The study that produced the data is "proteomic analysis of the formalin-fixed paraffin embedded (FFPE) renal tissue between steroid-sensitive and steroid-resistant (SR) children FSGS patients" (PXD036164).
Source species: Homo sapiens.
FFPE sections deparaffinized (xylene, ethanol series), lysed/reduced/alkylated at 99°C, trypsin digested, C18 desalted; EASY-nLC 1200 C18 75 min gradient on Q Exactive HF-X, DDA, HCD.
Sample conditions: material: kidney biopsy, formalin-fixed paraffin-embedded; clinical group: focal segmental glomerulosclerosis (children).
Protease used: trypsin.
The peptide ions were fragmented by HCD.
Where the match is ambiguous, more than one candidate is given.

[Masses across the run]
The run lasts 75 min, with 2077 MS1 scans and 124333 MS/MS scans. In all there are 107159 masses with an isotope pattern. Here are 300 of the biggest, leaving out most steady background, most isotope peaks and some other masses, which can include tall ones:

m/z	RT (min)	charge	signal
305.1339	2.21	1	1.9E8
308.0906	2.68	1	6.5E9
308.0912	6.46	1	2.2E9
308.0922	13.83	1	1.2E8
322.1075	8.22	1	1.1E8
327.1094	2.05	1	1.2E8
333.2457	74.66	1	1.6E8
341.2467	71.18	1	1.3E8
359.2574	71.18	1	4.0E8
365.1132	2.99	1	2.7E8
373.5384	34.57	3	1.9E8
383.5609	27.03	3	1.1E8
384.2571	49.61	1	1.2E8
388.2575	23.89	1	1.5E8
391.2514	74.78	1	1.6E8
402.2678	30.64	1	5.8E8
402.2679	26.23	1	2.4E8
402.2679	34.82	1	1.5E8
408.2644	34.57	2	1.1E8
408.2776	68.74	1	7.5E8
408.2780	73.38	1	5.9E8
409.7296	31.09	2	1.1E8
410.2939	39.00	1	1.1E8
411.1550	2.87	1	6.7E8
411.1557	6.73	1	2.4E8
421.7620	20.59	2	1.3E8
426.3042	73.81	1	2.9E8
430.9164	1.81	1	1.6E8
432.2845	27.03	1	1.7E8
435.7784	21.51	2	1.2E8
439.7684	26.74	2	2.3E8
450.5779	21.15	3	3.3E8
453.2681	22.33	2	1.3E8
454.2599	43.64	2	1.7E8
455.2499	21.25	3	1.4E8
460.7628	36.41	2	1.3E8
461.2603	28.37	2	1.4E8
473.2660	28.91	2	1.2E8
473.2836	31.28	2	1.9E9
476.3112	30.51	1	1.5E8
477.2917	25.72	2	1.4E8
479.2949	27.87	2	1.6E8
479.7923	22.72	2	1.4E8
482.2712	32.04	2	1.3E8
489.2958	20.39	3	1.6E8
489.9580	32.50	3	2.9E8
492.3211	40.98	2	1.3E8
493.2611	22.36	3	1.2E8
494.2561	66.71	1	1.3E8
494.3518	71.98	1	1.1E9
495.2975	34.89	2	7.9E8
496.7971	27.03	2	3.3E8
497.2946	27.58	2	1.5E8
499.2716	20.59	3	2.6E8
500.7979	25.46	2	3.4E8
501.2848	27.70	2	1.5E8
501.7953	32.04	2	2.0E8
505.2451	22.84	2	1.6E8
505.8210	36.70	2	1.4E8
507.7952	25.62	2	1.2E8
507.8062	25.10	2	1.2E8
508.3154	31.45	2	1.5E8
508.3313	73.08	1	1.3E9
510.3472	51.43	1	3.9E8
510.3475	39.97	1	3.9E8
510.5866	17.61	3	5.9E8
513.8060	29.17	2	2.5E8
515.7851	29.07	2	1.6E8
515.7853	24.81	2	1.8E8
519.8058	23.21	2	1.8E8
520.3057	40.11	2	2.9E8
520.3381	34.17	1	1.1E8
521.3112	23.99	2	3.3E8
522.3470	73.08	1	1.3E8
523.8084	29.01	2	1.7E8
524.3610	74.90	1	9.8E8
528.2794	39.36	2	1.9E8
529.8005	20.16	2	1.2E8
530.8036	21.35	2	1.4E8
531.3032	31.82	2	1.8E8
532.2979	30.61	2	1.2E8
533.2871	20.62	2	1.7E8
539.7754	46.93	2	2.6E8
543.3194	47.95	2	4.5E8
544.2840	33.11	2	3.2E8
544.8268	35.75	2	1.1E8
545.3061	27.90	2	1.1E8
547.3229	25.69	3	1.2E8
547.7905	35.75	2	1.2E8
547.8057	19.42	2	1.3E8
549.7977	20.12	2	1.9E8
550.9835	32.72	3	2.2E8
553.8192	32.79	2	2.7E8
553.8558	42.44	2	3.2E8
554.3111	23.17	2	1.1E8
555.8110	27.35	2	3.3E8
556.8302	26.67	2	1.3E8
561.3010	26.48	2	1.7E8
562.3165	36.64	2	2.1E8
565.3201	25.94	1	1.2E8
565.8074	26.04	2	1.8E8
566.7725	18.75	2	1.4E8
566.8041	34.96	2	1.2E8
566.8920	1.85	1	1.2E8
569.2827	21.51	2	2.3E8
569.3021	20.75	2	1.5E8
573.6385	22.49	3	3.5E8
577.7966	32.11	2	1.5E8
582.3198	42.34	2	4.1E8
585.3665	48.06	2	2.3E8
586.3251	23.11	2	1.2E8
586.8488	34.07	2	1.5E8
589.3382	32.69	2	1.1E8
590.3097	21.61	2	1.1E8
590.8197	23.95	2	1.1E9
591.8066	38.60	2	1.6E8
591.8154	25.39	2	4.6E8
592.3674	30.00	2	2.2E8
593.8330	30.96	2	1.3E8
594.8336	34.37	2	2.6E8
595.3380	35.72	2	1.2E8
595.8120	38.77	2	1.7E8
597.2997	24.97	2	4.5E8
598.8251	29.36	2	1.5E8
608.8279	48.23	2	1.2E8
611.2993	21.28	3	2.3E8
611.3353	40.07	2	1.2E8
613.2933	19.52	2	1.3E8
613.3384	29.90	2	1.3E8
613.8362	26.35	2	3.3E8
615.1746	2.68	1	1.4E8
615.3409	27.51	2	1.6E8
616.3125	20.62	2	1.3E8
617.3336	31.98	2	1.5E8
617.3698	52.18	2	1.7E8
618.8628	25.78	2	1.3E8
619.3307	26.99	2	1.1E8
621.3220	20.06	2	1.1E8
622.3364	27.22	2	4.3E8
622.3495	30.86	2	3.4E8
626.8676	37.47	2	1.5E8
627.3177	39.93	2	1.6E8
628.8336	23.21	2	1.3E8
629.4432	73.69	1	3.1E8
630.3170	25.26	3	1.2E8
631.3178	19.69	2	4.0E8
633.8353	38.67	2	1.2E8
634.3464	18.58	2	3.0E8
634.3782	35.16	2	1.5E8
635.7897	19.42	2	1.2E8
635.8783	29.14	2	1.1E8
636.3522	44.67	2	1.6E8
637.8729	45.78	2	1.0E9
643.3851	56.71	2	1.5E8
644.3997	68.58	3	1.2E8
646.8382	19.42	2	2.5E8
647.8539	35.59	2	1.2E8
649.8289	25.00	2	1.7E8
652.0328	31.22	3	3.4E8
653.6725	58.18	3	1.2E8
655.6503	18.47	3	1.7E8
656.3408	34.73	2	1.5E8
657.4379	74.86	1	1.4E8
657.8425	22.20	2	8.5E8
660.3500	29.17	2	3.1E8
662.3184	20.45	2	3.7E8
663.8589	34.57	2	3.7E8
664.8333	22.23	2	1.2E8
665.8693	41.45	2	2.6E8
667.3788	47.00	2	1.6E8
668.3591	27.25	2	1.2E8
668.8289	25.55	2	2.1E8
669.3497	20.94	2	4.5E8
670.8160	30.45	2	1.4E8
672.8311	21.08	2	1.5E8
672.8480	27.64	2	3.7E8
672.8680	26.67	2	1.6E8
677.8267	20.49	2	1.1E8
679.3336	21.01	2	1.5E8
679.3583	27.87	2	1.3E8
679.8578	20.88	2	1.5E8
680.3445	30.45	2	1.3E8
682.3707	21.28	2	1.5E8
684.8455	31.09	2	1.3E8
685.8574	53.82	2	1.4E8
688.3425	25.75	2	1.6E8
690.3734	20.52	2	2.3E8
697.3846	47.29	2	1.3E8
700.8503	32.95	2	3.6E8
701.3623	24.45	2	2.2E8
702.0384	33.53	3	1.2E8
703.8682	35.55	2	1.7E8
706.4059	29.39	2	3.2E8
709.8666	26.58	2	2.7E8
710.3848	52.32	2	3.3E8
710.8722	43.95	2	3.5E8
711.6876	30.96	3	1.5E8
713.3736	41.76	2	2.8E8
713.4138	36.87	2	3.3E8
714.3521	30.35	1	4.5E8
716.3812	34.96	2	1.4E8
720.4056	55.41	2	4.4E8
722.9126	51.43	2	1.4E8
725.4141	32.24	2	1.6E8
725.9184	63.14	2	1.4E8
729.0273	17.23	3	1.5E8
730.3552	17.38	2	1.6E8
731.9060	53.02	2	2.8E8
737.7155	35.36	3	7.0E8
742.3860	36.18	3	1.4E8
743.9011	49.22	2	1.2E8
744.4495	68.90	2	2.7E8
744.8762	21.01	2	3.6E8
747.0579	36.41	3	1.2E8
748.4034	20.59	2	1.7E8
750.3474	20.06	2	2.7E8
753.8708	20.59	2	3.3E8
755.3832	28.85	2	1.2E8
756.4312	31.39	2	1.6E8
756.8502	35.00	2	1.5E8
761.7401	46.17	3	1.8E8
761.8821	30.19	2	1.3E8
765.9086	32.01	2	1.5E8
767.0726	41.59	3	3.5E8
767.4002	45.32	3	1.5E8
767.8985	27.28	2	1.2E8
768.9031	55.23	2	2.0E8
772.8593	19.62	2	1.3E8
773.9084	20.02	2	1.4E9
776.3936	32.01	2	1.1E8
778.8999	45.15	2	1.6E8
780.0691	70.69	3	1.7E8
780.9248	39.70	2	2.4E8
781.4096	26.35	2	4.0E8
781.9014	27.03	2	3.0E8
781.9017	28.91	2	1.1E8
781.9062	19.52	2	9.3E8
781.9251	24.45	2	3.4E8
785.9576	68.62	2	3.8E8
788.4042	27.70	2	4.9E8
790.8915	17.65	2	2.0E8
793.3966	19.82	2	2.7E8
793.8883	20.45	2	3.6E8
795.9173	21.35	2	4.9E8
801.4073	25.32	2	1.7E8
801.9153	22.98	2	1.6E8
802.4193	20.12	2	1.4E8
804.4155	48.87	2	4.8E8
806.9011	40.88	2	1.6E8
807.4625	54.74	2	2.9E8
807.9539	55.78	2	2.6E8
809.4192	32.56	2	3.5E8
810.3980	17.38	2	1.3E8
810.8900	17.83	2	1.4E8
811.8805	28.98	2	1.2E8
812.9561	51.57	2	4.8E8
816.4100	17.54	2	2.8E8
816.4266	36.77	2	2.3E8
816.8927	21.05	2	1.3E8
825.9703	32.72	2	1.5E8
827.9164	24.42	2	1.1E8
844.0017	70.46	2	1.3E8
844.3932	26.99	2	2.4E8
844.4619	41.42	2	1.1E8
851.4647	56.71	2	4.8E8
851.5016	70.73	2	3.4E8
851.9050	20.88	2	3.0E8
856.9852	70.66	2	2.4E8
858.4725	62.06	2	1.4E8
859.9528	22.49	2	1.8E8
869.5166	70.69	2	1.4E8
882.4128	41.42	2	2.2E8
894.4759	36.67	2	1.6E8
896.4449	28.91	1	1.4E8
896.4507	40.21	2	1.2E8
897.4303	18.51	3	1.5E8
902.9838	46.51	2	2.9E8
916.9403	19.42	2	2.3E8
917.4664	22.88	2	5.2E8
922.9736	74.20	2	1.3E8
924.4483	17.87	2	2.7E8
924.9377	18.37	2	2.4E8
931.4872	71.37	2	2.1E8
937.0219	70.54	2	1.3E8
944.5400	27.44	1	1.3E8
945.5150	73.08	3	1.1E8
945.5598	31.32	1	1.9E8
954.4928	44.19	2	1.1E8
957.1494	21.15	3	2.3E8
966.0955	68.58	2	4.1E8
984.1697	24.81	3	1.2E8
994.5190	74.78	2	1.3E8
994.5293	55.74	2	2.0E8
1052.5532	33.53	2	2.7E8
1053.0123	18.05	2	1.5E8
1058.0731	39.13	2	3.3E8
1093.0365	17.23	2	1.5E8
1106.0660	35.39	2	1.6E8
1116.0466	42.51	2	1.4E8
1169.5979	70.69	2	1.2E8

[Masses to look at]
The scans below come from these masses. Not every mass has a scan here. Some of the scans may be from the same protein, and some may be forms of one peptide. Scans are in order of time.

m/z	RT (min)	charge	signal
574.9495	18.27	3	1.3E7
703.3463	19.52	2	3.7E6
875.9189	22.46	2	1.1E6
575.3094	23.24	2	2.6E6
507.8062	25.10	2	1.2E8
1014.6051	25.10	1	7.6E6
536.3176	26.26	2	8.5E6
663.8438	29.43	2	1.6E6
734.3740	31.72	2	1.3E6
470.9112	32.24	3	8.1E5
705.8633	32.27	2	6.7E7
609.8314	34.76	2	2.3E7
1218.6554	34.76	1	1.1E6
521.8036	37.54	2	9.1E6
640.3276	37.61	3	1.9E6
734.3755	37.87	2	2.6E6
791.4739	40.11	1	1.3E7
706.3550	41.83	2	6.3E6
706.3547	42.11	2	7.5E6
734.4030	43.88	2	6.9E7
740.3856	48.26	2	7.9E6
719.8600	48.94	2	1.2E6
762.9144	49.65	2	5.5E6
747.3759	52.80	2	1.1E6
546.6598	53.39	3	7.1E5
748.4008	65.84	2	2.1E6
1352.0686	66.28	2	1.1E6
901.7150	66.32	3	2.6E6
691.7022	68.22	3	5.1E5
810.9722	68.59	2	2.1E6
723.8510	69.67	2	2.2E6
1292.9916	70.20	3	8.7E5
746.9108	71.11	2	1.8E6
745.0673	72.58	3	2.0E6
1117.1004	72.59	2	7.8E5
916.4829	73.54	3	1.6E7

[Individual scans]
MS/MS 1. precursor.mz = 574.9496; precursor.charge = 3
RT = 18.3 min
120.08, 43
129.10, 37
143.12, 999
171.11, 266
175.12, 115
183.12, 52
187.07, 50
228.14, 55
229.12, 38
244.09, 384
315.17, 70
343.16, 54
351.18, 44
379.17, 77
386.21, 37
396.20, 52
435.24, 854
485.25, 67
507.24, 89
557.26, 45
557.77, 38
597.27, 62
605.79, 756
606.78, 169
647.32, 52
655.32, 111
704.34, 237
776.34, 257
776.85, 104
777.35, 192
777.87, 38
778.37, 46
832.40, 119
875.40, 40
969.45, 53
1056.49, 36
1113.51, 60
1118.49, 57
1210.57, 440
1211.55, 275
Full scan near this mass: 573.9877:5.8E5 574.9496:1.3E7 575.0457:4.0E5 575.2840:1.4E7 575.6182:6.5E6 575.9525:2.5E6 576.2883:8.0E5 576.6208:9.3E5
Possible identities: {"GLGGEVPGSHQGPDPYR": "very high"}
Protein: Transmembrane protein 205 (TMEM205, Q6UW68)
Matched peaks:
143.12  a2+
171.11  b2+
175.12  y1+
187.07  internal-GE
228.14  b3+
244.09  internal-GGE
343.16  internal-GGEV
379.17  internal-PGSH
435.24  y3+
557.26  y10++
597.27  y11-NH3++
605.79  y11++
647.32  y5+
655.32  y12++
704.34  y6+
776.85  y15++
777.35  y15++ isotope
832.40  y7+
969.45  y8+
1056.49  y9+
1113.51  y10+
1210.57  y11+

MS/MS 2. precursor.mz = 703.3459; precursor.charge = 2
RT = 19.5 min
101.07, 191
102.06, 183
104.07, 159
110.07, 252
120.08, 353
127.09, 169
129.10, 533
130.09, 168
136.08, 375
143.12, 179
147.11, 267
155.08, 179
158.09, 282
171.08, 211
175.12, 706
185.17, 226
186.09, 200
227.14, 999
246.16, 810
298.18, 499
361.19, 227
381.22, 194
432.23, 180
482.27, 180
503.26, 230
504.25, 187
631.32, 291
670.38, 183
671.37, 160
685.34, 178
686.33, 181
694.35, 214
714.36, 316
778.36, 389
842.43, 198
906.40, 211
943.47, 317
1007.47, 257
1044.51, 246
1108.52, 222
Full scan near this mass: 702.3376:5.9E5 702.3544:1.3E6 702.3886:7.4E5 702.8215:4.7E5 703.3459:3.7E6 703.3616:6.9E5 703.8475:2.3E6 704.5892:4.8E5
Possible identities: {"[+27.9949]-VVATTQM[+15.9949]QAADAR": "high"}
Protein: Aminopeptidase N (ANPEP, P15144)
Matched peaks:
101.07  Imm-Q
158.09  y1-NH3+
175.12  y1+
227.14  b2+
246.16  y2+
298.18  b3+
361.19  y3+
381.22  b4-H2O+
432.23  y4+
482.27  b5-H2O+
503.26  y5+
631.32  y6+
694.35  parent-H2O++
714.36  y7-CH4SO+
778.36  y7+
906.40  y8+
943.47  y9-CH4SO+
1007.47  y9+
1044.51  y10-CH4SO+
1108.52  y10+

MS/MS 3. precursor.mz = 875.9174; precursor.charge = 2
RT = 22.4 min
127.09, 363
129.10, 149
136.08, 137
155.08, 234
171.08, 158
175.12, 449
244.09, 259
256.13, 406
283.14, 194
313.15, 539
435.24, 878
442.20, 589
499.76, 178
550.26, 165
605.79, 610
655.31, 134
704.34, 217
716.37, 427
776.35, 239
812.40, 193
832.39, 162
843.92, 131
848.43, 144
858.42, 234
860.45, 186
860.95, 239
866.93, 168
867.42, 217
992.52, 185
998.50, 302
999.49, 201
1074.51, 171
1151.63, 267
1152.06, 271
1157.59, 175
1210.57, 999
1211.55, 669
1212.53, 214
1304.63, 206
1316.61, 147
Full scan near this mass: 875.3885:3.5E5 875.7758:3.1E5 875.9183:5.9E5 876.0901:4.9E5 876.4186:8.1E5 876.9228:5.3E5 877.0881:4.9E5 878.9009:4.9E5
Relative to scan 1, this peptide measures about 27.99 Da heavier. Recurring here: that scan's y1+, y3+, y6+, y7+, y11+, y11++ and y12++. Moved by the same mass: that scan's b3+ to 256.13.
Possible identities: {"[+27.9949]-GLGGEVPGSHQGPDPYR": "high"}
Protein: Transmembrane protein 205 (TMEM205, Q6UW68)
Matched peaks:
127.09  internal-PG-CO
136.08  Imm-Y
155.08  internal-PG
175.12  y1+
244.09  internal-GGE
256.13  b3+
283.14  internal-QGP
313.15  b4+
435.24  y3+
442.20  b5+
550.26  y4+
605.79  y11++
655.31  y12++
704.34  y6+
832.39  y7+
1210.57  y11+

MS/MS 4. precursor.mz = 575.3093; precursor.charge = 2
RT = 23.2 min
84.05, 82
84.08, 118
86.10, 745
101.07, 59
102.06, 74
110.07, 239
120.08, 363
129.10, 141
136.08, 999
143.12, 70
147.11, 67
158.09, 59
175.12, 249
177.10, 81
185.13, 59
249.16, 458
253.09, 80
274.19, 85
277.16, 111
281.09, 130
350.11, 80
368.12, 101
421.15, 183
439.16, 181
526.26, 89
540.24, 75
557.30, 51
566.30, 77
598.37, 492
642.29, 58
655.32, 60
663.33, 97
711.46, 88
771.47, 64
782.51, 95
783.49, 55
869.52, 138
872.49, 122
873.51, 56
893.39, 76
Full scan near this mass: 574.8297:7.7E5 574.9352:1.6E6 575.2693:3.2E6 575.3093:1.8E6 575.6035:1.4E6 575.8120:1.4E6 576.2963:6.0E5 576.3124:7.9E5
Possible identities: {"[+27.9949]-DHSAIPVINR": "high"}
Protein: Aminopeptidase N (ANPEP, P15144)
Matched peaks:
86.10  Imm-L/I
110.07  Imm-H
158.09  y1-NH3+
175.12  y1+
185.13  internal-AI
253.09  a2+
281.09  b2+
350.11  b3-H2O+
368.12  b3+
421.15  b4-H2O+
439.16  b4+
566.30  parent-H2O++
598.37  y5+
711.46  y6+
869.52  y8+

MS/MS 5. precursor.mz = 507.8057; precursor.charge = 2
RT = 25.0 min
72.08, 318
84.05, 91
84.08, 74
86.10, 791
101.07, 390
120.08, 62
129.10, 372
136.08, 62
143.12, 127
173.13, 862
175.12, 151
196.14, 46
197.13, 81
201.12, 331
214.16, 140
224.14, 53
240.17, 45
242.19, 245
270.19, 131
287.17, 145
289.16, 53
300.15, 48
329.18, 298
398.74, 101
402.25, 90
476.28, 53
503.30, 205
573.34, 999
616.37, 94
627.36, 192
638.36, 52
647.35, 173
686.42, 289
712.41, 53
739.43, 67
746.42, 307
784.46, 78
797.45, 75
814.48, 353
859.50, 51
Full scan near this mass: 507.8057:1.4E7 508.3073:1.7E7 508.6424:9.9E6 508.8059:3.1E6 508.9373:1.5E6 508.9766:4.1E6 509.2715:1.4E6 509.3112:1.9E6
Possible identities: {"SIQLPTTVR": "very high"}
Protein: Aminopeptidase N (ANPEP, P15144)
Matched peaks:
72.08  Imm-V
84.05  Imm-Q-NH3
86.10  Imm-L/I
101.07  Imm-Q
173.13  a2+
175.12  y1+
201.12  b2+
287.17  y5++
300.15  internal-PTT
329.18  b3+
398.74  y7-H2O++
573.34  y5+
686.42  y6+
797.45  y7-NH3+
814.48  y7+

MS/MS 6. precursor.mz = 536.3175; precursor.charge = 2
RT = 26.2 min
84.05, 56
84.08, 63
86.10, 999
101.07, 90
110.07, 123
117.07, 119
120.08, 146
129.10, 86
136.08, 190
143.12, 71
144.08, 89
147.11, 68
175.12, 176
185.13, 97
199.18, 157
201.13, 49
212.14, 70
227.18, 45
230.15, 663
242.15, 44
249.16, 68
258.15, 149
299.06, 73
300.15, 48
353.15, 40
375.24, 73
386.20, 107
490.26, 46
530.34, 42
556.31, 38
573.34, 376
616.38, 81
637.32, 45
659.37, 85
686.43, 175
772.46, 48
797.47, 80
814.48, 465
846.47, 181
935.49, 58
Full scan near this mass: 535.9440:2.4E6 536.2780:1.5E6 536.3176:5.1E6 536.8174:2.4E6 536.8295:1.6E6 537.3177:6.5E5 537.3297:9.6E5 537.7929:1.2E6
Relative to scan 5, the neutral mass is about 57.02 Da heavier. Shared peaks include scan 5's y1+, y5+, y6+ and y7+. Moved by the same mass: scan 5's b2+ to 258.15, b3+ to 386.20.
Possible identities: {"[+57.0215]-SIQLPTTVR": "low"}
Protein: Aminopeptidase N (ANPEP, P15144), if the peptide is right
Matched peaks:
84.05  Imm-Q-NH3
86.10  Imm-L/I
101.07  Imm-Q
117.07  a1+
175.12  y1+
201.13  internal-TV
230.15  a2+
258.15  b2+
300.15  internal-PTT
375.24  y3+
386.20  b3+
556.31  y5-NH3+
573.34  y5+
686.43  y6+
797.47  y7-NH3+
814.48  y7+

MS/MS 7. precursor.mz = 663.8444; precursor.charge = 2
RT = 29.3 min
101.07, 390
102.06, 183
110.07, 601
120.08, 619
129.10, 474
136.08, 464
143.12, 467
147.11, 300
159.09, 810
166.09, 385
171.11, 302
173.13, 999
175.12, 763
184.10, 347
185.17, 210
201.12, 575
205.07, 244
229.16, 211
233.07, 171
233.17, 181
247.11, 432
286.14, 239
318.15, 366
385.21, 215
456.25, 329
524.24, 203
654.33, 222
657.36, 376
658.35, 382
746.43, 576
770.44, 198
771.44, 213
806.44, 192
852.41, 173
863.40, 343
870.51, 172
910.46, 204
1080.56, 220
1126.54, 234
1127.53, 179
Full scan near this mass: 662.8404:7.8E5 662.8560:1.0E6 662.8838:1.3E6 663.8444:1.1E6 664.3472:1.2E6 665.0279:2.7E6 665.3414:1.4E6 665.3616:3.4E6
Possible identities: {"VM[+15.9949]AVDALASSHPL": "low"}
Protein: Aminopeptidase N (ANPEP, P15144), if the peptide is right
Matched peaks:
110.07  Imm-H
229.16  y2+
247.11  b2+
318.15  b3+
910.46  y9+
1080.56  y11+

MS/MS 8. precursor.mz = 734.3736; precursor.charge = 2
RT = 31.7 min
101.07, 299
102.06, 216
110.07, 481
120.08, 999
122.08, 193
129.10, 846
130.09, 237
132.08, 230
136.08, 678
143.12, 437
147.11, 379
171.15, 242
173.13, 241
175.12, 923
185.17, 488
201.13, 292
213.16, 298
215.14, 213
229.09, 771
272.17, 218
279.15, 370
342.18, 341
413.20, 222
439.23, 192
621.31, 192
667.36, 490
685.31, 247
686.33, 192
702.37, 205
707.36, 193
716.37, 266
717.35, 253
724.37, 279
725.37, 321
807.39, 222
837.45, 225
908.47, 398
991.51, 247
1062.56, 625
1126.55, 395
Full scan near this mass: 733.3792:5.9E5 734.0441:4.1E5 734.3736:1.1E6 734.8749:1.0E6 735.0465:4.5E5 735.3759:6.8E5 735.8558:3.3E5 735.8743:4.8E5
Possible identities: {"NNIAM[+15.9949]ALE[+57.0215]VTYR": "moderate"}
Protein: ATP synthase peripheral stalk subunit b, mitochondrial (ATP5PB, P24539), if the peptide is right
Matched peaks:
136.08  Imm-Y
175.12  y1+
229.09  b2+
342.18  b3+
439.23  y3+
702.37  parent-CH4SO++
724.37  y5+
725.37  parent-H2O++
837.45  y6+
908.47  y7+
1062.56  y9-CH4SO+
1126.55  y9+

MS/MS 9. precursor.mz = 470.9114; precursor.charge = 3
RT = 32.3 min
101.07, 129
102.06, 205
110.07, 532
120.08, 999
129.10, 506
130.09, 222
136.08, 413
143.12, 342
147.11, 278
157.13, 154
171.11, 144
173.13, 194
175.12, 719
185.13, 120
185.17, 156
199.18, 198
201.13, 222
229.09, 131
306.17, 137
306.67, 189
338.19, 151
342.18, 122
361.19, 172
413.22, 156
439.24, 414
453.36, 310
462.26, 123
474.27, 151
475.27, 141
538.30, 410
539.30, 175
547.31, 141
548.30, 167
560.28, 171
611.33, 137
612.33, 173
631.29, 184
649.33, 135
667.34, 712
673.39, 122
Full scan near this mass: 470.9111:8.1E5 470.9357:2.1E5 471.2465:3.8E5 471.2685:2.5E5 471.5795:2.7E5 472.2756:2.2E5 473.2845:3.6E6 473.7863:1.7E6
Possible identities: {"NNIAM[+15.9949]ALEVTYR": "very high"}
Protein: ATP synthase peripheral stalk subunit b, mitochondrial (ATP5PB, P24539)
Matched peaks:
102.06  Imm-E
136.08  Imm-Y
175.12  y1+
229.09  b2+
338.19  y2+
342.18  b3+
413.22  b4+
439.24  y3+
538.30  y4+
631.29  b6+
649.33  y5-H2O+
667.34  y5+

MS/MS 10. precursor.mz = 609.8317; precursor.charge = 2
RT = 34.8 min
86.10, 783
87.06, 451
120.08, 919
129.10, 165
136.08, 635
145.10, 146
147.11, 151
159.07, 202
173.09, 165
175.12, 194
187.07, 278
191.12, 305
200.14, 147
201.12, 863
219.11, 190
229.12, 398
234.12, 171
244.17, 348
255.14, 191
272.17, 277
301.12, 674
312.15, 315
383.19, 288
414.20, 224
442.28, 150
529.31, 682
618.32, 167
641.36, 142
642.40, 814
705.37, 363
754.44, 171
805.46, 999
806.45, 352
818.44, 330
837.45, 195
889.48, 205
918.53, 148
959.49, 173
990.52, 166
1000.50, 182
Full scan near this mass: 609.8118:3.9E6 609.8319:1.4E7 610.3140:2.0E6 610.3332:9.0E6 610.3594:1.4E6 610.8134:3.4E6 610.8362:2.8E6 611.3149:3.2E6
Possible identities: {"DANLYISGLPR": "high"}
Protein: ELAV-like protein 1 (ELAVL1, Q15717)
Matched peaks:
86.10  Imm-L/I
87.06  Imm-N
136.08  Imm-Y
159.07  a2+
175.12  y1+
187.07  b2+
201.12  internal-IS
255.14  y2-NH3+
272.17  y2+
301.12  b3+
414.20  b4+
442.28  y4+
529.31  y5+
642.40  y6+
805.46  y7+

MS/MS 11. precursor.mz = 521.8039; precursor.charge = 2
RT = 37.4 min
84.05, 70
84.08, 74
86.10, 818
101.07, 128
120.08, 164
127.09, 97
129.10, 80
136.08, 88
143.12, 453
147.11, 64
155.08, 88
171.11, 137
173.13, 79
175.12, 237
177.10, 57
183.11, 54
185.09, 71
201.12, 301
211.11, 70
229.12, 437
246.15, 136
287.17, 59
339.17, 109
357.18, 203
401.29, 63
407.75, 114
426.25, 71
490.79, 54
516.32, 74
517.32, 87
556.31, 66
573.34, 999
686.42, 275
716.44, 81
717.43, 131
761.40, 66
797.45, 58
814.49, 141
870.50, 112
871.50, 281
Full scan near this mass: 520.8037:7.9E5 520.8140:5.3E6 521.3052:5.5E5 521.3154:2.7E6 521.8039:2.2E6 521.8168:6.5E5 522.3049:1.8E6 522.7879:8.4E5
Relative to scan 5, this peptide measures about 28.00 Da heavier. Shared peaks include that scan's y1+, y5+, y5++, y6+ and y7+. Shifted by that mass: scan 5's b2+ to 229.12, b3+ to 357.18.
Possible identities: {"[+27.9949]-SIQLPTTVR": "moderate", "S[+27.9949]IQLPTTVR": "very low"}
Localization is not certain.
Protein: Aminopeptidase N (ANPEP, P15144), if the peptide is right
Matched peaks (first sequence):
84.05  Imm-Q-NH3
86.10  Imm-L/I
101.07  Imm-Q
175.12  y1+
201.12  a2+
211.11  b2-H2O+
229.12  b2+
287.17  y5++
339.17  b3-H2O+
357.18  b3+
407.75  y7++
556.31  y5-NH3+
573.34  y5+
686.42  y6+
797.45  y7-NH3+
814.49  y7+

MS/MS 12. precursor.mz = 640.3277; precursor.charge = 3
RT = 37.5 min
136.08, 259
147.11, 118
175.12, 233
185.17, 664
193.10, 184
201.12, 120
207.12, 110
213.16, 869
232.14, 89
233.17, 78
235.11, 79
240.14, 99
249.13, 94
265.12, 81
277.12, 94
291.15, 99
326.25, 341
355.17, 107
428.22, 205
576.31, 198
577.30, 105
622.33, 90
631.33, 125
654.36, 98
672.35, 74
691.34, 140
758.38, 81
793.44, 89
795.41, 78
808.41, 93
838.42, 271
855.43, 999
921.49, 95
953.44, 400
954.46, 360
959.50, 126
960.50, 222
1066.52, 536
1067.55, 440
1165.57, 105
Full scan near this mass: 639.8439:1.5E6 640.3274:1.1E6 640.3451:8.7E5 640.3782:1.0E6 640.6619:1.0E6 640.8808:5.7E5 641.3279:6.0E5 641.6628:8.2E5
Possible identities: none found

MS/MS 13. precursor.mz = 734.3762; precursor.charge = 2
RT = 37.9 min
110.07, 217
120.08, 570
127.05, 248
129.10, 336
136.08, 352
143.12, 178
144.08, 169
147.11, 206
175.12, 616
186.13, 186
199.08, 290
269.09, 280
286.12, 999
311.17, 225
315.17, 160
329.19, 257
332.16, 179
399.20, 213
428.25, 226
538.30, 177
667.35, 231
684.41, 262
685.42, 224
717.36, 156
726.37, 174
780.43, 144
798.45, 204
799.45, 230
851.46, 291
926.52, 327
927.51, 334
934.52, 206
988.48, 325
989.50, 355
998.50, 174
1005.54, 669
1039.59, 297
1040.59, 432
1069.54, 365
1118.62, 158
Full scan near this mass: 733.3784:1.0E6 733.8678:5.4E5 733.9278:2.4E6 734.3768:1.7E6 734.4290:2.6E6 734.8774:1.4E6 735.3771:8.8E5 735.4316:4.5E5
Against scan 9, this peptide measures about 57.03 Da heavier. The peaks in common include scan 9's y1+, y4+ and y5+. Moved by the same mass: that scan's b2+ to 286.12, b3+ to 399.20.
Possible identities: {"[+57.0215]-NNIAM[+15.9949]ALEVTYR": "moderate"}
Protein: ATP synthase peripheral stalk subunit b, mitochondrial (ATP5PB, P24539), if the peptide is right
Matched peaks:
136.08  Imm-Y
144.08  a1+
175.12  y1+
269.09  b2-NH3+
286.12  b2+
332.16  internal-IAM[+15.9949]
399.20  b3+
538.30  y4+
667.35  y5+
780.43  y6+
851.46  y7+
998.50  y8+
1005.54  y9-CH4SO+
1069.54  y9+
1118.62  y10-CH4SO+

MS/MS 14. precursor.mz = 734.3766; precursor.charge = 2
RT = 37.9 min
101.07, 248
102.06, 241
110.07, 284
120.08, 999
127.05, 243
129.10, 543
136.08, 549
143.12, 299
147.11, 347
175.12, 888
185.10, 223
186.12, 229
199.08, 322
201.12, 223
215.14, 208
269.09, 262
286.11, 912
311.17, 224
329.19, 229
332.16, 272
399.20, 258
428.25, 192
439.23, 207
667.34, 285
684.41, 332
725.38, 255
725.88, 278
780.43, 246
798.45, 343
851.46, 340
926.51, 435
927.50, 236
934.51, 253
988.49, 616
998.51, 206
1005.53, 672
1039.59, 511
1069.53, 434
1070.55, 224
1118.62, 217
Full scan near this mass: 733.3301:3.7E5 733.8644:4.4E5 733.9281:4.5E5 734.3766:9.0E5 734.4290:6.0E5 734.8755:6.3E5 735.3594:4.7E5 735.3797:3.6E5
Relative to scan 9, this peptide measures about 57.03 Da heavier. Recurring here: scan 9's y1+, y3+ and y5+. Moved by the same mass: that scan's b2+ to 286.11, b3+ to 399.20.
Possible identities: {"[+57.0215]-NNIAM[+15.9949]ALEVTYR": "moderate"}
Protein: ATP synthase peripheral stalk subunit b, mitochondrial (ATP5PB, P24539), if the peptide is right
Matched peaks:
102.06  Imm-E
136.08  Imm-Y
175.12  y1+
269.09  b2-NH3+
286.11  b2+
332.16  internal-IAM[+15.9949]
399.20  b3+
439.23  y3+
667.34  y5+
780.43  y6+
851.46  y7+
934.51  y8-CH4SO+
998.51  y8+
1069.53  y9+
1118.62  y10-CH4SO+

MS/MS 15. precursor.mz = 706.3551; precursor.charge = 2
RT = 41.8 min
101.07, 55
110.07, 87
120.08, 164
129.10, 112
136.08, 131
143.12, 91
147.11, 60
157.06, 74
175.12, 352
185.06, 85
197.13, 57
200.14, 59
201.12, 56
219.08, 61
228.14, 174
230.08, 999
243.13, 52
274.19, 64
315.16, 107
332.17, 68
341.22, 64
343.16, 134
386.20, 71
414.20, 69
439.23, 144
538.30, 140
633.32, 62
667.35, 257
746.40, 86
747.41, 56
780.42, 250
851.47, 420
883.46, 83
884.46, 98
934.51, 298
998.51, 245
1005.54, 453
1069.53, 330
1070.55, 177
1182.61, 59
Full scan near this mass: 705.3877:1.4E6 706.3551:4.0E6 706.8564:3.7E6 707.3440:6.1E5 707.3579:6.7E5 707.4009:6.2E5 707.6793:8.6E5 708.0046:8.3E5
Against scan 9, this peptide measures about 0.98 Da heavier. Recurring here: that scan's y1+, y3+, y4+ and y5+. Moved by the same mass: scan 9's b2+ to 230.08, b3+ to 343.16, b4+ to 414.20.
Possible identities: {"N[+0.9840]NIAM[+15.9949]ALEVTYR": "low", "NN[+0.9840]IAM[+15.9949]ALEVTYR": "low"}
Localization is not certain.
Protein: ATP synthase peripheral stalk subunit b, mitochondrial (ATP5PB, P24539)
Matched peaks (first sequence):
136.08  Imm-Y
175.12  y1+
200.14  internal-NI-CO
201.12  internal-VT
219.08  internal-AM[+15.9949]
228.14  internal-NI
230.08  b2+
243.13  internal-LE
315.16  a3+
332.17  internal-IAM[+15.9949]
343.16  b3+
386.20  a4+
414.20  b4+
439.23  y3+
538.30  y4+
667.35  y5+
780.42  y6+
851.47  y7+
934.51  y8-CH4SO+
998.51  y8+
1005.54  y9-CH4SO+
1069.53  y9+
1182.61  y10+

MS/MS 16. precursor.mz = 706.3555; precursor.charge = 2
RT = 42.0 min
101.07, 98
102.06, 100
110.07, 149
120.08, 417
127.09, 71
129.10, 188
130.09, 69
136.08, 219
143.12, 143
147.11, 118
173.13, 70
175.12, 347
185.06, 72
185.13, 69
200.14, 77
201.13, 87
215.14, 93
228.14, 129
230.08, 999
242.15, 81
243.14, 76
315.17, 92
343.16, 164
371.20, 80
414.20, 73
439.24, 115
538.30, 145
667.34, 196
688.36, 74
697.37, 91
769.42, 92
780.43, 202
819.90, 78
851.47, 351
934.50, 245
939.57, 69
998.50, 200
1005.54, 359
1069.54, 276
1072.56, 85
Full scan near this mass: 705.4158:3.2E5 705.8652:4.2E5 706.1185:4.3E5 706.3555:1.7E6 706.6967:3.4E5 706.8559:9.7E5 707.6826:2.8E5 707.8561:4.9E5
Compared with scan 9, the neutral mass is about 0.98 Da heavier. Recurring here: that scan's y1+, y3+, y4+ and y5+. Moved by the same mass: scan 9's b2+ to 230.08, b3+ to 343.16, b4+ to 414.20.
Possible identities: {"NN[+0.9840]IAM[+15.9949]ALEVTYR": "low", "N[+0.9840]NIAM[+15.9949]ALEVTYR": "low"}
Localization is not certain.
Protein: ATP synthase peripheral stalk subunit b, mitochondrial (ATP5PB, P24539)
Matched peaks (first sequence):
102.06  Imm-E
136.08  Imm-Y
173.13  internal-VT-CO
175.12  y1+
185.13  internal-IA
201.13  internal-VT
230.08  b2+
315.17  a3+
343.16  b3+
414.20  b4+
439.24  y3+
538.30  y4+
667.34  y5+
780.43  y6+
851.47  y7+
934.50  y8-CH4SO+
998.50  y8+
1005.54  y9-CH4SO+
1069.54  y9+

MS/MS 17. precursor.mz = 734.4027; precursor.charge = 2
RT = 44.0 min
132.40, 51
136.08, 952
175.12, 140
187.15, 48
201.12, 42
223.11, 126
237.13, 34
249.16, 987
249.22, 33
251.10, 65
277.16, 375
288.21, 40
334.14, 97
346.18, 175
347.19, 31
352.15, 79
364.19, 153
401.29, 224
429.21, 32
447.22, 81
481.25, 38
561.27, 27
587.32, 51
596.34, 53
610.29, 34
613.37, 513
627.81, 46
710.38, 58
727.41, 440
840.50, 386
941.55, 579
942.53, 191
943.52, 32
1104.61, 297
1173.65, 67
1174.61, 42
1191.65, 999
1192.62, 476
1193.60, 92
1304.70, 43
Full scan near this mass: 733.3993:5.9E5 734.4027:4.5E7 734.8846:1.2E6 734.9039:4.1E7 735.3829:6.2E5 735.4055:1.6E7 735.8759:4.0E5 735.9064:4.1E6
Possible identities: {"YLSYTLNPDLIR": "very high"}
Protein: Aminopeptidase N (ANPEP, P15144)
Matched peaks:
136.08  Imm-Y
175.12  y1+
201.12  internal-LS
223.11  internal-SY-CO
249.16  a2+
251.10  internal-SY
277.16  b2+
288.21  y2+
334.14  internal-SYT-H2O
346.18  b3-H2O+
352.15  internal-SYT
364.19  b3+
401.29  y3+
587.32  y10-H2O++
596.34  y5-NH3+
610.29  b5-H2O+
613.37  y5+
710.38  y6-NH3+
727.41  y6+
840.50  y7+
941.55  y8+
1104.61  y9+
1173.65  y10-H2O+
1174.61  y10-NH3+
1191.65  y10+

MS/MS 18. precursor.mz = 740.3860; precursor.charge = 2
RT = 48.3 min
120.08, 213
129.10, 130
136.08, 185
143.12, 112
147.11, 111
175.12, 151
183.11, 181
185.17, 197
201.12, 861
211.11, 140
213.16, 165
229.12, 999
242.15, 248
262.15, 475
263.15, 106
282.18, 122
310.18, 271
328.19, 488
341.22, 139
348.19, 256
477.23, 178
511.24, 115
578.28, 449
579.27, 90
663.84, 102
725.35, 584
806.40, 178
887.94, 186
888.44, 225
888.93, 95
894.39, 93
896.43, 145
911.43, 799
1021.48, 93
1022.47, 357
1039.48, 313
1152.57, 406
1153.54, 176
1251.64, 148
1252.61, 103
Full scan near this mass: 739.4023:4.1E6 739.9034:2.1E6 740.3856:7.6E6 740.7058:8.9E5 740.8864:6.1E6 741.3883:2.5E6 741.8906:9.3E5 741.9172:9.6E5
Possible identities: {"EVVLQWFTENSK": "very high"}
Protein: Aminopeptidase N (ANPEP, P15144)
Matched peaks:
120.08  Imm-F
129.10  y1-H2O+
147.11  y1+
185.17  internal-VL-CO
201.12  a2+
211.11  b2-H2O+
213.16  internal-VL
229.12  b2+
242.15  internal-LQ
310.18  b3-H2O+
328.19  b3+
341.22  internal-VLQ
348.19  y3+
477.23  y4+
511.24  y8-H2O++
578.28  y5+
725.35  y6+
894.39  y7-NH3+
911.43  y7+
1021.48  y8-H2O+
1022.47  y8-NH3+
1039.48  y8+
1152.57  y9+
1251.64  y10+

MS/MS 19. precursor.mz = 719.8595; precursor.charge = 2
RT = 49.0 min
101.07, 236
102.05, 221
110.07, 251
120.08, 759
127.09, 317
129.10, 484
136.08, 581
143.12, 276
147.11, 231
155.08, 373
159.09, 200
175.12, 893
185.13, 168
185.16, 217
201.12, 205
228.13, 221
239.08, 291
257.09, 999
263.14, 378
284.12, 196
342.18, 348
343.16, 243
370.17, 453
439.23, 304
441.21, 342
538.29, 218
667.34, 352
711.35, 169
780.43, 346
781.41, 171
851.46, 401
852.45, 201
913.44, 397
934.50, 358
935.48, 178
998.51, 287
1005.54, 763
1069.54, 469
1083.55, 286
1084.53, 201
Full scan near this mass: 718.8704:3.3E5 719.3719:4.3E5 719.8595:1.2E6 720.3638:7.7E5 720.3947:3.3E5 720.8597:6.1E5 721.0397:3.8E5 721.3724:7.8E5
Relative to scan 9, this peptide measures about 27.99 Da heavier. The peaks in common include scan 9's y1+, y3+, y4+ and y5+. Moved by the same mass: scan 9's b2+ to 257.09, b3+ to 370.17, b4+ to 441.21.
Possible identities: {"[+27.9949]-NNIAM[+15.9949]ALEVTYR": "high"}
Protein: ATP synthase peripheral stalk subunit b, mitochondrial (ATP5PB, P24539)
Matched peaks:
102.05  Imm-E
136.08  Imm-Y
175.12  y1+
185.13  internal-IA
201.12  internal-VT
228.13  internal-NI
239.08  b2-H2O+
257.09  b2+
342.18  a3+
370.17  b3+
439.23  y3+
441.21  b4+
538.29  y4+
667.34  y5+
711.35  parent-NH3++
780.43  y6+
851.46  y7+
934.50  y8-CH4SO+
998.51  y8+
1005.54  y9-CH4SO+
1069.54  y9+

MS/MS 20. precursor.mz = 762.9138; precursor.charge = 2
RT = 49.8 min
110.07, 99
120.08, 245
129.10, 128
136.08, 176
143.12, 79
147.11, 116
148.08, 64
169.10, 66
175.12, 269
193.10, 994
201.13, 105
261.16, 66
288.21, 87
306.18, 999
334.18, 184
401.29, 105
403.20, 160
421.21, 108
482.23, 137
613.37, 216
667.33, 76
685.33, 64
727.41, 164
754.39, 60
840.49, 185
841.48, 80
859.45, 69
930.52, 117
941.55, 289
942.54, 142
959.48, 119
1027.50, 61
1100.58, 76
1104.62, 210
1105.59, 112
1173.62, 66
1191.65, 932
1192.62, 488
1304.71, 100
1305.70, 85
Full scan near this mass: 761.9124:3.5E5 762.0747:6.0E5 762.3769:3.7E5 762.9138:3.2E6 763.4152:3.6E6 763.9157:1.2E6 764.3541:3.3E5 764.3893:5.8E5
Relative to scan 17, this peptide measures about 57.02 Da heavier. Shared peaks include that scan's y2+, y3+, y5+, y6+, y7+, y8+, y9+ and y10+. Shifted by that mass: that scan's b2+ to 334.18, b3+ to 421.21.
Possible identities: {"[+57.0215]-YLSYTLNPDLIR": "moderate"}
Protein: Aminopeptidase N (ANPEP, P15144), if the peptide is right
Matched peaks:
136.08  Imm-Y
175.12  y1+
193.10  a1+
201.13  internal-LS
288.21  y2+
306.18  a2+
334.18  b2+
401.29  y3+
403.20  b3-H2O+
421.21  b3+
613.37  y5+
667.33  b5-H2O+
685.33  b5+
727.41  y6+
754.39  parent-NH3++
840.49  y7+
941.55  y8+
1104.62  y9+
1173.62  y10-H2O+
1191.65  y10+
1304.71  y11+

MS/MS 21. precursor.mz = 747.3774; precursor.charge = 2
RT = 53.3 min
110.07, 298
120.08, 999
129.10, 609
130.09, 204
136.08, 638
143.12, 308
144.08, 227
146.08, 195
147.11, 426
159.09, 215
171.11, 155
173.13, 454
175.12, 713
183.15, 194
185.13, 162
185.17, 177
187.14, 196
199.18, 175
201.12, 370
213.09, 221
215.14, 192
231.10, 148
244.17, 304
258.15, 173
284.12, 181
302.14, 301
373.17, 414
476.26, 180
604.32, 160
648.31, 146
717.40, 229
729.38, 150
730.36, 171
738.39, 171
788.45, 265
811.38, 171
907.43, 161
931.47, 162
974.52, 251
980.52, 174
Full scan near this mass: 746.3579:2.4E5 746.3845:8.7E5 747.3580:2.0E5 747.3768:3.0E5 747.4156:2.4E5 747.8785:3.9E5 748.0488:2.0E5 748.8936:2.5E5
Possible identities: {"[+27.9949]-TTAAM[+15.9949]WALQTVEK": "high"}
Protein: Transmembrane protein 205 (TMEM205, Q6UW68)
Matched peaks:
129.10  y1-H2O+
130.09  y1-NH3+
147.11  y1+
159.09  Imm-W
213.09  b2-H2O+
231.10  b2+
258.15  y2-H2O+
284.12  b3-H2O+
302.14  b3+
373.17  b4+
476.26  y4+
604.32  y5+
717.40  y6+
788.45  y7+
974.52  y8+

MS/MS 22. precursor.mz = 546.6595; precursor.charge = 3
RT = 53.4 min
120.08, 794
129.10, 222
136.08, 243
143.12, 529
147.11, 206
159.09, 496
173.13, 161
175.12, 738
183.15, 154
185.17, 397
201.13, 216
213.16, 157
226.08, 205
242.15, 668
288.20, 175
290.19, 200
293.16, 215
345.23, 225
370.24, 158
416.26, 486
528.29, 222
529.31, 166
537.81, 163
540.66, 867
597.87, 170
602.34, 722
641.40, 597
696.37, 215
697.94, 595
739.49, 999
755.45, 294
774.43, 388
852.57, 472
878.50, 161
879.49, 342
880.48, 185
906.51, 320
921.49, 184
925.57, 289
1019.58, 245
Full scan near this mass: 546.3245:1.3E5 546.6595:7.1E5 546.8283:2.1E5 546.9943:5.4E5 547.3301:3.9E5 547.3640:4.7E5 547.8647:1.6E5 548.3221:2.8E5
Possible identities: {"QDLSLRPLIWAAVR": "very high"}
Protein: L-fucose kinase (FCSK, Q8N0W3)
Matched peaks:
159.09  Imm-W
173.13  internal-LS-CO
175.12  y1+
201.13  internal-LS
226.08  b2-H2O+
242.15  internal-AAV
293.16  y5-NH3++
345.23  y3+
416.26  y4+
540.66  parent-H2O+++
597.87  y10++
602.34  y5+
641.40  y11++
696.37  b6-NH3+
697.94  y12++
755.45  y13++
906.51  b8-NH3+
925.57  y8+
1019.58  b9-NH3+

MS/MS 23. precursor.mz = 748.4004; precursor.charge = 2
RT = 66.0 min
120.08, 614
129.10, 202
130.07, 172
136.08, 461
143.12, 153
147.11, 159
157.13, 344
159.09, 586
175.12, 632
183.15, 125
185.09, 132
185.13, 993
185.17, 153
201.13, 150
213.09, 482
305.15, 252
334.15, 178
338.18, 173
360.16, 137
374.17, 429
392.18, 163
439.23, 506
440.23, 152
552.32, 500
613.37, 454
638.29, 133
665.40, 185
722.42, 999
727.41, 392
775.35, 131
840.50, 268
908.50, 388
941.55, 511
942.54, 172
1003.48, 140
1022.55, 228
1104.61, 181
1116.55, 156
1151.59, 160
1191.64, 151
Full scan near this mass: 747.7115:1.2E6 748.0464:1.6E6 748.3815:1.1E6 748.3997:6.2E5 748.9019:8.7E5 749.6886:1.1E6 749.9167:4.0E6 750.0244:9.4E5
Compared with scan 17, this peptide measures about 28.00 Da heavier. Shared peaks include that scan's y1+, y5+, y6+, y7+, y8+, y9+ and y10+. Moved by the same mass: that scan's b2+ to 305.15, b3+ to 392.18.
Possible identities: {"[+27.9949]-YLSYTLNPDLIR": "high"}
Protein: Aminopeptidase N (ANPEP, P15144)
Matched peaks:
136.08  Imm-Y
175.12  y1+
305.15  b2+
374.17  b3-H2O+
392.18  b3+
613.37  y5+
638.29  b5-H2O+
727.41  y6+
840.50  y7+
941.55  y8+
1104.61  y9+
1191.64  y10+

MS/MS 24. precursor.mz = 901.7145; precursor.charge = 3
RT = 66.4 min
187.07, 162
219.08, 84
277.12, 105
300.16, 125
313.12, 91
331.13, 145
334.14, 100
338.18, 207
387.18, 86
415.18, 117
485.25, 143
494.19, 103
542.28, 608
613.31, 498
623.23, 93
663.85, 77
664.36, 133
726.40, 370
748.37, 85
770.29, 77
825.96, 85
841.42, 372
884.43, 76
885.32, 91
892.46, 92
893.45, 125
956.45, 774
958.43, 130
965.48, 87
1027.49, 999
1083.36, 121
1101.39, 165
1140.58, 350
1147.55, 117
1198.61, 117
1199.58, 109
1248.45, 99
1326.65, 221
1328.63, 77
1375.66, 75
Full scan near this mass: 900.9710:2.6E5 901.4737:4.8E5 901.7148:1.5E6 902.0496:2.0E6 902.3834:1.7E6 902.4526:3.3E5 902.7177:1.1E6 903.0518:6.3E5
Possible identities: {"DSQYEM[+15.9949]DSEFEGELADDLAGFYR": "very high"}
Protein: Aminopeptidase N (ANPEP, P15144)
Matched peaks:
187.07  internal-EG
277.12  internal-EF
300.16  internal-GEL
313.12  b3-H2O+
331.13  b3+
334.14  internal-FEG
338.18  y2+
485.25  y3+
494.19  b4+
542.28  y4+
613.31  y5+
623.23  b5+
726.40  y6+
841.42  y7+
956.45  y8+
958.43  y17-H2O++
1027.49  y9+
1083.36  b9-H2O+
1140.58  y10+
1248.45  b10+
1326.65  y12+

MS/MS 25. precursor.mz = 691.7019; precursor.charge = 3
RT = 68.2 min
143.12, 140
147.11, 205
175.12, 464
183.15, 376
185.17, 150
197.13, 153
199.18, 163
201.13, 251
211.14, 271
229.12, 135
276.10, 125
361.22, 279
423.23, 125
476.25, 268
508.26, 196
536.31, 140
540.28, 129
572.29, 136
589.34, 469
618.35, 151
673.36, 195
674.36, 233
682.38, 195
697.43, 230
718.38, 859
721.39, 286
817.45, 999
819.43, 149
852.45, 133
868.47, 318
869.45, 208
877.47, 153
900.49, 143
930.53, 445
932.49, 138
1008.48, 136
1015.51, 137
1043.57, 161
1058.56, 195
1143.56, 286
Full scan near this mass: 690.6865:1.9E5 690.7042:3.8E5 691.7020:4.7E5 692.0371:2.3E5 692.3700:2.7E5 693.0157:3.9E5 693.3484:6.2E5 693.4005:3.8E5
Possible identities: {"LPPEVANFM[+15.9949]QLVELDVSR": "very high"}
Protein: Protein scribble homolog (SCRIB, Q14160)
Matched peaks:
175.12  y1+
183.15  a2+
211.14  b2+
276.10  internal-M[+15.9949]Q
361.22  y3+
423.23  internal-PPEV
476.25  y4+
536.31  b5+
589.34  y5+
718.38  y6+
721.39  b7+
817.45  y7+
868.47  b8+
930.53  y8+
1015.51  b9+
1058.56  y9+
1143.56  b10+

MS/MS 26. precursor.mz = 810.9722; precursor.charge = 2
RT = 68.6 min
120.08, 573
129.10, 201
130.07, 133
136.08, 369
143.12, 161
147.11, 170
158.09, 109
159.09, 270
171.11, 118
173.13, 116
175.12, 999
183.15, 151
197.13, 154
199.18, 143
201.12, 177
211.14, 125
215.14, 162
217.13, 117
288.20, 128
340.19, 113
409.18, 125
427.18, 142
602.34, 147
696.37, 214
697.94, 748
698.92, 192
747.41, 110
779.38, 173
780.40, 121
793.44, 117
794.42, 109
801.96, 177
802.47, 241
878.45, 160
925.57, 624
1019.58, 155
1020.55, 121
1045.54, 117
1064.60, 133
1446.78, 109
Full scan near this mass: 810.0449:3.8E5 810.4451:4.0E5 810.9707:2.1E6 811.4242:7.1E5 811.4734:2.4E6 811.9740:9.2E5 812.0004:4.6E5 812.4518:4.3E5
Against scan 22, the neutral mass is about 17.03 Da lighter. The peaks in common include that scan's y1+, y5+, y8+ and y12++.
Possible identities: {"[-17.0265]-QDLSLRPLIWAAVR": "high"}
Protein: L-fucose kinase (FCSK, Q8N0W3)
Matched peaks:
143.12  internal-AV-CO
158.09  y1-NH3+
159.09  Imm-W
171.11  internal-AV
173.13  internal-LS-CO
175.12  y1+
183.15  internal-PL-CO
201.12  internal-LS
211.14  internal-PL
409.18  b4-H2O+
427.18  b4+
602.34  y5+
696.37  b6+
697.94  y12++
801.96  parent-H2O++
802.47  parent-NH3++
925.57  y8+
1019.58  b9+
1446.78  b13+

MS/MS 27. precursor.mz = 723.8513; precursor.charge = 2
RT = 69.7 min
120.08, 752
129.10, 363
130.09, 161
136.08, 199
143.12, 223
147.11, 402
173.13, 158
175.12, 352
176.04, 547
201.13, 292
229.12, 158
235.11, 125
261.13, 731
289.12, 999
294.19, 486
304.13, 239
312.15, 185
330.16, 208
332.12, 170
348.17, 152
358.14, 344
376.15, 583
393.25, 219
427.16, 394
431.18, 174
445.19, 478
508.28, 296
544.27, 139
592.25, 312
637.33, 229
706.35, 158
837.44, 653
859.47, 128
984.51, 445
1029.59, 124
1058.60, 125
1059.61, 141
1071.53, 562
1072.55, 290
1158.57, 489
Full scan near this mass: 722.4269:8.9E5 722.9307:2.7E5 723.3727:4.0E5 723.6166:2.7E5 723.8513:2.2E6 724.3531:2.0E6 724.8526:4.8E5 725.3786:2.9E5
Possible identities: {"[+27.9949]-M[+15.9949]LSSFLSEDVFK": "high"}
Protein: Aminopeptidase N (ANPEP, P15144)
Matched peaks:
120.08  Imm-F
129.10  y1-H2O+
130.09  y1-NH3+
147.11  y1+
173.13  internal-LS-CO
176.04  b1+
201.13  internal-LS
235.11  internal-SF
261.13  a2+
289.12  b2+
358.14  b3-H2O+
376.15  b3+
393.25  y3+
508.28  y4+
592.25  b5-H2O+
637.33  y5+
706.35  y6-H2O+
837.44  y7+
984.51  y8+
1071.53  y9+
1158.57  y10+

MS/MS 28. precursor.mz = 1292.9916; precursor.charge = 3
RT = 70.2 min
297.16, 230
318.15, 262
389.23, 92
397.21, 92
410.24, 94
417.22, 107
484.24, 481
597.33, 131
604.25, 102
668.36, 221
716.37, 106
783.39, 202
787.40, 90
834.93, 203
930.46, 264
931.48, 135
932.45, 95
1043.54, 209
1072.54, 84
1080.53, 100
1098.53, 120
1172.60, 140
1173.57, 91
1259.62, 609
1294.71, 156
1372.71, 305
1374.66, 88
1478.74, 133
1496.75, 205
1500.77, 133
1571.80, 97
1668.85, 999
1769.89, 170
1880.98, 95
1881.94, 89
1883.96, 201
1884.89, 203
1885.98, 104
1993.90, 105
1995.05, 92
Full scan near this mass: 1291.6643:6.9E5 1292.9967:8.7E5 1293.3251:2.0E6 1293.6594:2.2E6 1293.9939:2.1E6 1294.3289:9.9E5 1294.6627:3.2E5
Possible identities: {"VM[+15.9949]AVDALASSHPLSTPASEINTPAQISELFDAISYSK": "very high"}
Protein: Aminopeptidase N (ANPEP, P15144)
Matched peaks:
297.16  internal-PAQ
318.15  b3+
389.23  a4+
397.21  y3+
410.24  internal-PAQI
417.22  b4+
484.24  y4+
597.33  y5+
668.36  y6+
716.37  b7+
783.39  y7+
787.40  b8+
834.93  y15++
930.46  y8+
1043.54  y9+
1080.53  b11-H2O+
1098.53  b11+
1172.60  y10+
1259.62  y11+
1372.71  y12+
1478.74  b15-H2O+
1496.75  b15+
1500.77  y13+
1571.80  y14+
1668.85  y15+
1769.89  y16+
1883.96  y17+

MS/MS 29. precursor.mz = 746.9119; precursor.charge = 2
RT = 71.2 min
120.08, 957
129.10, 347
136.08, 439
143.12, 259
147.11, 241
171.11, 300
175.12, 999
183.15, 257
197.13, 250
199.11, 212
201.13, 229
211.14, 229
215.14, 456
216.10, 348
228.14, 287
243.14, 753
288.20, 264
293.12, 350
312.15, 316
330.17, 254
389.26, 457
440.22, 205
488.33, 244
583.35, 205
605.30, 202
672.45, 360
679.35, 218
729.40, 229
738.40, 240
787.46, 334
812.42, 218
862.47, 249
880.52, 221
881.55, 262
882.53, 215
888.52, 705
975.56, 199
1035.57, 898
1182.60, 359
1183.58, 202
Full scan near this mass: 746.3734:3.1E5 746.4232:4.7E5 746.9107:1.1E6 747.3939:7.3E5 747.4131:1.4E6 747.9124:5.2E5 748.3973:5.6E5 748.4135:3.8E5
Possible identities: {"[+27.9949]-TLSQFTDALVTIR": "moderate", "TLS[+27.9949]QFTDALVTIR": "very low"}
Localization is not certain.
Protein: [Pyruvate dehydrogenase (acetyl-transferring)] kinase isozyme 2, mitochondrial (PDK2, Q15119)
Matched peaks (first sequence):
120.08  Imm-F
175.12  y1+
201.13  internal-LS
215.14  a2+
216.10  internal-SQ
243.14  b2+
288.20  y2+
312.15  b3-H2O+
330.17  b3+
389.26  y3+
440.22  b4-H2O+
488.33  y4+
605.30  b5+
672.45  y6+
738.40  parent-NH3++
787.46  y7+
888.52  y8+

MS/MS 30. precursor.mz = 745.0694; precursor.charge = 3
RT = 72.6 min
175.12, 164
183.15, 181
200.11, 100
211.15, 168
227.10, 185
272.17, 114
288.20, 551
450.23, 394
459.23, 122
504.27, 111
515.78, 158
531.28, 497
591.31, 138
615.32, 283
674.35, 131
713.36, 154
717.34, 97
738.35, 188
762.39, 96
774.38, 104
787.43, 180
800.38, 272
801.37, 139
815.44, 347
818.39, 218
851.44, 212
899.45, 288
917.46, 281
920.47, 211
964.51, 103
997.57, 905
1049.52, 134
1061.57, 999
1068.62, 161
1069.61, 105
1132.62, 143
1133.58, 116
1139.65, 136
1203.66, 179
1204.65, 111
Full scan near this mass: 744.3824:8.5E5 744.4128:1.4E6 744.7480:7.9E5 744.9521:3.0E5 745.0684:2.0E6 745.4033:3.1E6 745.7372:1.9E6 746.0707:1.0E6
Possible identities: {"AQM[+15.9949]ALWTVLAAPLLM[+15.9949]STDLR": "very high"}
Protein: Alpha-N-acetylgalactosaminidase (NAGA, P17050)
Matched peaks:
175.12  y1+
183.15  internal-PL-CO
200.11  b2+
211.15  internal-PL
288.20  y2+
531.28  y9++
591.31  y5+
674.35  y6-CH4SO+
717.34  b6+
738.35  y6+
787.43  y7-CH4SO+
800.38  b7-H2O+
801.37  b7-NH3+
818.39  b7+
851.44  y7+
899.45  b8-H2O+
917.46  b8+
964.51  y8+
997.57  y9-CH4SO+
1061.57  y9+
1068.62  y10-CH4SO+
1132.62  y10+
1139.65  y11-CH4SO+
1203.66  y11+

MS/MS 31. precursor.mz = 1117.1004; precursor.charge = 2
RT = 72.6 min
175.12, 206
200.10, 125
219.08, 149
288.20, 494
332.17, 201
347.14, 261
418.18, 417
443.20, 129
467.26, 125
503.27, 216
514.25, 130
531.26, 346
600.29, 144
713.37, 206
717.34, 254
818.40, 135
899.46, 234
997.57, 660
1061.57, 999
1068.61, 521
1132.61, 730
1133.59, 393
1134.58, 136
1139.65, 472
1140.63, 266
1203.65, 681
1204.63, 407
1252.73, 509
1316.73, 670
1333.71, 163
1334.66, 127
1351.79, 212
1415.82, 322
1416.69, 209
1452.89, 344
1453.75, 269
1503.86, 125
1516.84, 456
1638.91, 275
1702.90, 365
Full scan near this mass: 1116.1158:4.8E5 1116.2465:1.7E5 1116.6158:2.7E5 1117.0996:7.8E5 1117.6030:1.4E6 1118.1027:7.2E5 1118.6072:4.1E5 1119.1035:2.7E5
Same neutral mass as scan 30, in a different charge state and at about the same time. The peaks in common include scan 30's b2+, b6+, b7+, y1+, y2+, y9+, y10+ and y11+.
Possible identities: {"AQM[+15.9949]ALWTVLAAPLLM[+15.9949]STDLR": "very high"}
Protein: Alpha-N-acetylgalactosaminidase (NAGA, P17050)
Matched peaks:
175.12  y1+
200.10  b2+
219.08  internal-M[+15.9949]A
288.20  y2+
332.17  internal-M[+15.9949]AL
347.14  b3+
418.18  b4+
467.26  b5-CH4SO+
503.27  a5+
531.26  b5+
717.34  b6+
818.40  b7+
899.46  b8-H2O+
997.57  y9-CH4SO+
1061.57  y9+
1068.61  y10-CH4SO+
1132.61  y10+
1139.65  y11-CH4SO+
1203.65  y11+
1252.73  y12-CH4SO+
1316.73  y12+
1415.82  y13+
1516.84  y14+

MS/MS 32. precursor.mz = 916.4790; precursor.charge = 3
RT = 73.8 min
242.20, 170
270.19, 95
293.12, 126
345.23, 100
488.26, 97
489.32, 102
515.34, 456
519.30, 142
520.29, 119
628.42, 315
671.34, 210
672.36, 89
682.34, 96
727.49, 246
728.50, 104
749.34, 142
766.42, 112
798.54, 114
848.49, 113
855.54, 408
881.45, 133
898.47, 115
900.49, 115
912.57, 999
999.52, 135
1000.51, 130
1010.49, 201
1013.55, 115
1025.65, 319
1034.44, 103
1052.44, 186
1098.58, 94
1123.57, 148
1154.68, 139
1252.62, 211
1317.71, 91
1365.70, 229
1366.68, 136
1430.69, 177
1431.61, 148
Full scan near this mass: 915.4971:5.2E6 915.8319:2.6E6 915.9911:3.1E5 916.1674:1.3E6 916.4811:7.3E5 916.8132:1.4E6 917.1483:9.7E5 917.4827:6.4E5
Possible identities: {"VDFSGGWSDTPPLAYELGGAVLGLAVR": "high"}
Protein: L-fucose kinase (FCSK, Q8N0W3)
Matched peaks:
293.12  internal-YE
515.34  y5+
628.42  y6+
727.49  y7+
749.34  b7+
848.49  y17++
855.54  y9+
912.57  y10+
1025.65  y11+
1034.44  b10-H2O+
1052.44  b10+
1154.68  y12+

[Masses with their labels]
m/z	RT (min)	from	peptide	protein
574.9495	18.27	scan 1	GLGGEVPGSHQGPDPYR	TMEM205
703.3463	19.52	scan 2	[+27.9949]-VVATTQM[+15.9949]QAADAR	ANPEP
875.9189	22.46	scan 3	[+27.9949]-GLGGEVPGSHQGPDPYR	TMEM205
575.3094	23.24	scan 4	[+27.9949]-DHSAIPVINR	ANPEP
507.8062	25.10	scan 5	SIQLPTTVR	ANPEP
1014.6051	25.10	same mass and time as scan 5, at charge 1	SIQLPTTVR	ANPEP
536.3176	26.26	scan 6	[+57.0215]-SIQLPTTVR (uncertain)	ANPEP, if the peptide is right
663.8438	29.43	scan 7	VM[+15.9949]AVDALASSHPL (only a guess)	ANPEP, if the peptide is right
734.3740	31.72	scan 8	NNIAM[+15.9949]ALE[+57.0215]VTYR (uncertain)	ATP5PB, if the peptide is right
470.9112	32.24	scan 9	NNIAM[+15.9949]ALEVTYR	ATP5PB
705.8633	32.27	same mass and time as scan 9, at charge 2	NNIAM[+15.9949]ALEVTYR	ATP5PB
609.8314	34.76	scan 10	DANLYISGLPR	ELAVL1
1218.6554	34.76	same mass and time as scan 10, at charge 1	DANLYISGLPR	ELAVL1
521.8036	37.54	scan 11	[+27.9949]-SIQLPTTVR (uncertain)	ANPEP, if the peptide is right
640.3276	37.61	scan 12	unknown	-
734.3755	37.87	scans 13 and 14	[+57.0215]-NNIAM[+15.9949]ALEVTYR (uncertain)	ATP5PB, if the peptide is right
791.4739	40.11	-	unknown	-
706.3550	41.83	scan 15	N[+0.9840]NIAM[+15.9949]ALEVTYR (site uncertain)	ATP5PB
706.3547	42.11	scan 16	NN[+0.9840]IAM[+15.9949]ALEVTYR (site uncertain)	ATP5PB
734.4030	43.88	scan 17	YLSYTLNPDLIR	ANPEP
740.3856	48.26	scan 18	EVVLQWFTENSK	ANPEP
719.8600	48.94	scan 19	[+27.9949]-NNIAM[+15.9949]ALEVTYR	ATP5PB
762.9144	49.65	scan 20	[+57.0215]-YLSYTLNPDLIR (uncertain)	ANPEP, if the peptide is right
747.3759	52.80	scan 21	[+27.9949]-TTAAM[+15.9949]WALQTVEK	TMEM205
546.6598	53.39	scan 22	QDLSLRPLIWAAVR	FCSK
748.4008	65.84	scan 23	[+27.9949]-YLSYTLNPDLIR	ANPEP
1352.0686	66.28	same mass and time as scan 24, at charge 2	DSQYEM[+15.9949]DSEFEGELADDLAGFYR	ANPEP
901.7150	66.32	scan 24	DSQYEM[+15.9949]DSEFEGELADDLAGFYR	ANPEP
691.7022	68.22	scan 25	LPPEVANFM[+15.9949]QLVELDVSR	SCRIB
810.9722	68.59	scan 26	[-17.0265]-QDLSLRPLIWAAVR	FCSK
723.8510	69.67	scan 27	[+27.9949]-M[+15.9949]LSSFLSEDVFK	ANPEP
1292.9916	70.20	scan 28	VM[+15.9949]AVDALASSHPLSTPASEINTPAQISELFDAISYSK	ANPEP
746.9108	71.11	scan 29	[+27.9949]-TLSQFTDALVTIR (site uncertain)	PDK2
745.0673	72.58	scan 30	AQM[+15.9949]ALWTVLAAPLLM[+15.9949]STDLR	NAGA
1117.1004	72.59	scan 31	AQM[+15.9949]ALWTVLAAPLLM[+15.9949]STDLR	NAGA
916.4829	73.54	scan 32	VDFSGGWSDTPPLAYELGGAVLGLAVR	FCSK

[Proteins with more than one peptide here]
- Scans 1, 3 and 21: 2 peptides of Transmembrane protein 205 (TMEM205, Q6UW68). These scans cover residues 110-122 and 125-141 of its 189 residues.
- Scans 2, 4, 5, 17, 18, 23, 24, 27 and 28: 8 peptides of Aminopeptidase N (ANPEP, P15144). These scans cover residues 173-195, 206-218, 443-479, 486-497, 529-537, 649-658, 844-855 and 956-967 of its 967 residues. Scans 6, 7, 11 and 20 may belong here too.
- Scans 22, 26 and 32: 2 peptides of L-fucose kinase (FCSK, Q8N0W3). These scans cover residues 566-579 and 715-741 of its 1084 residues.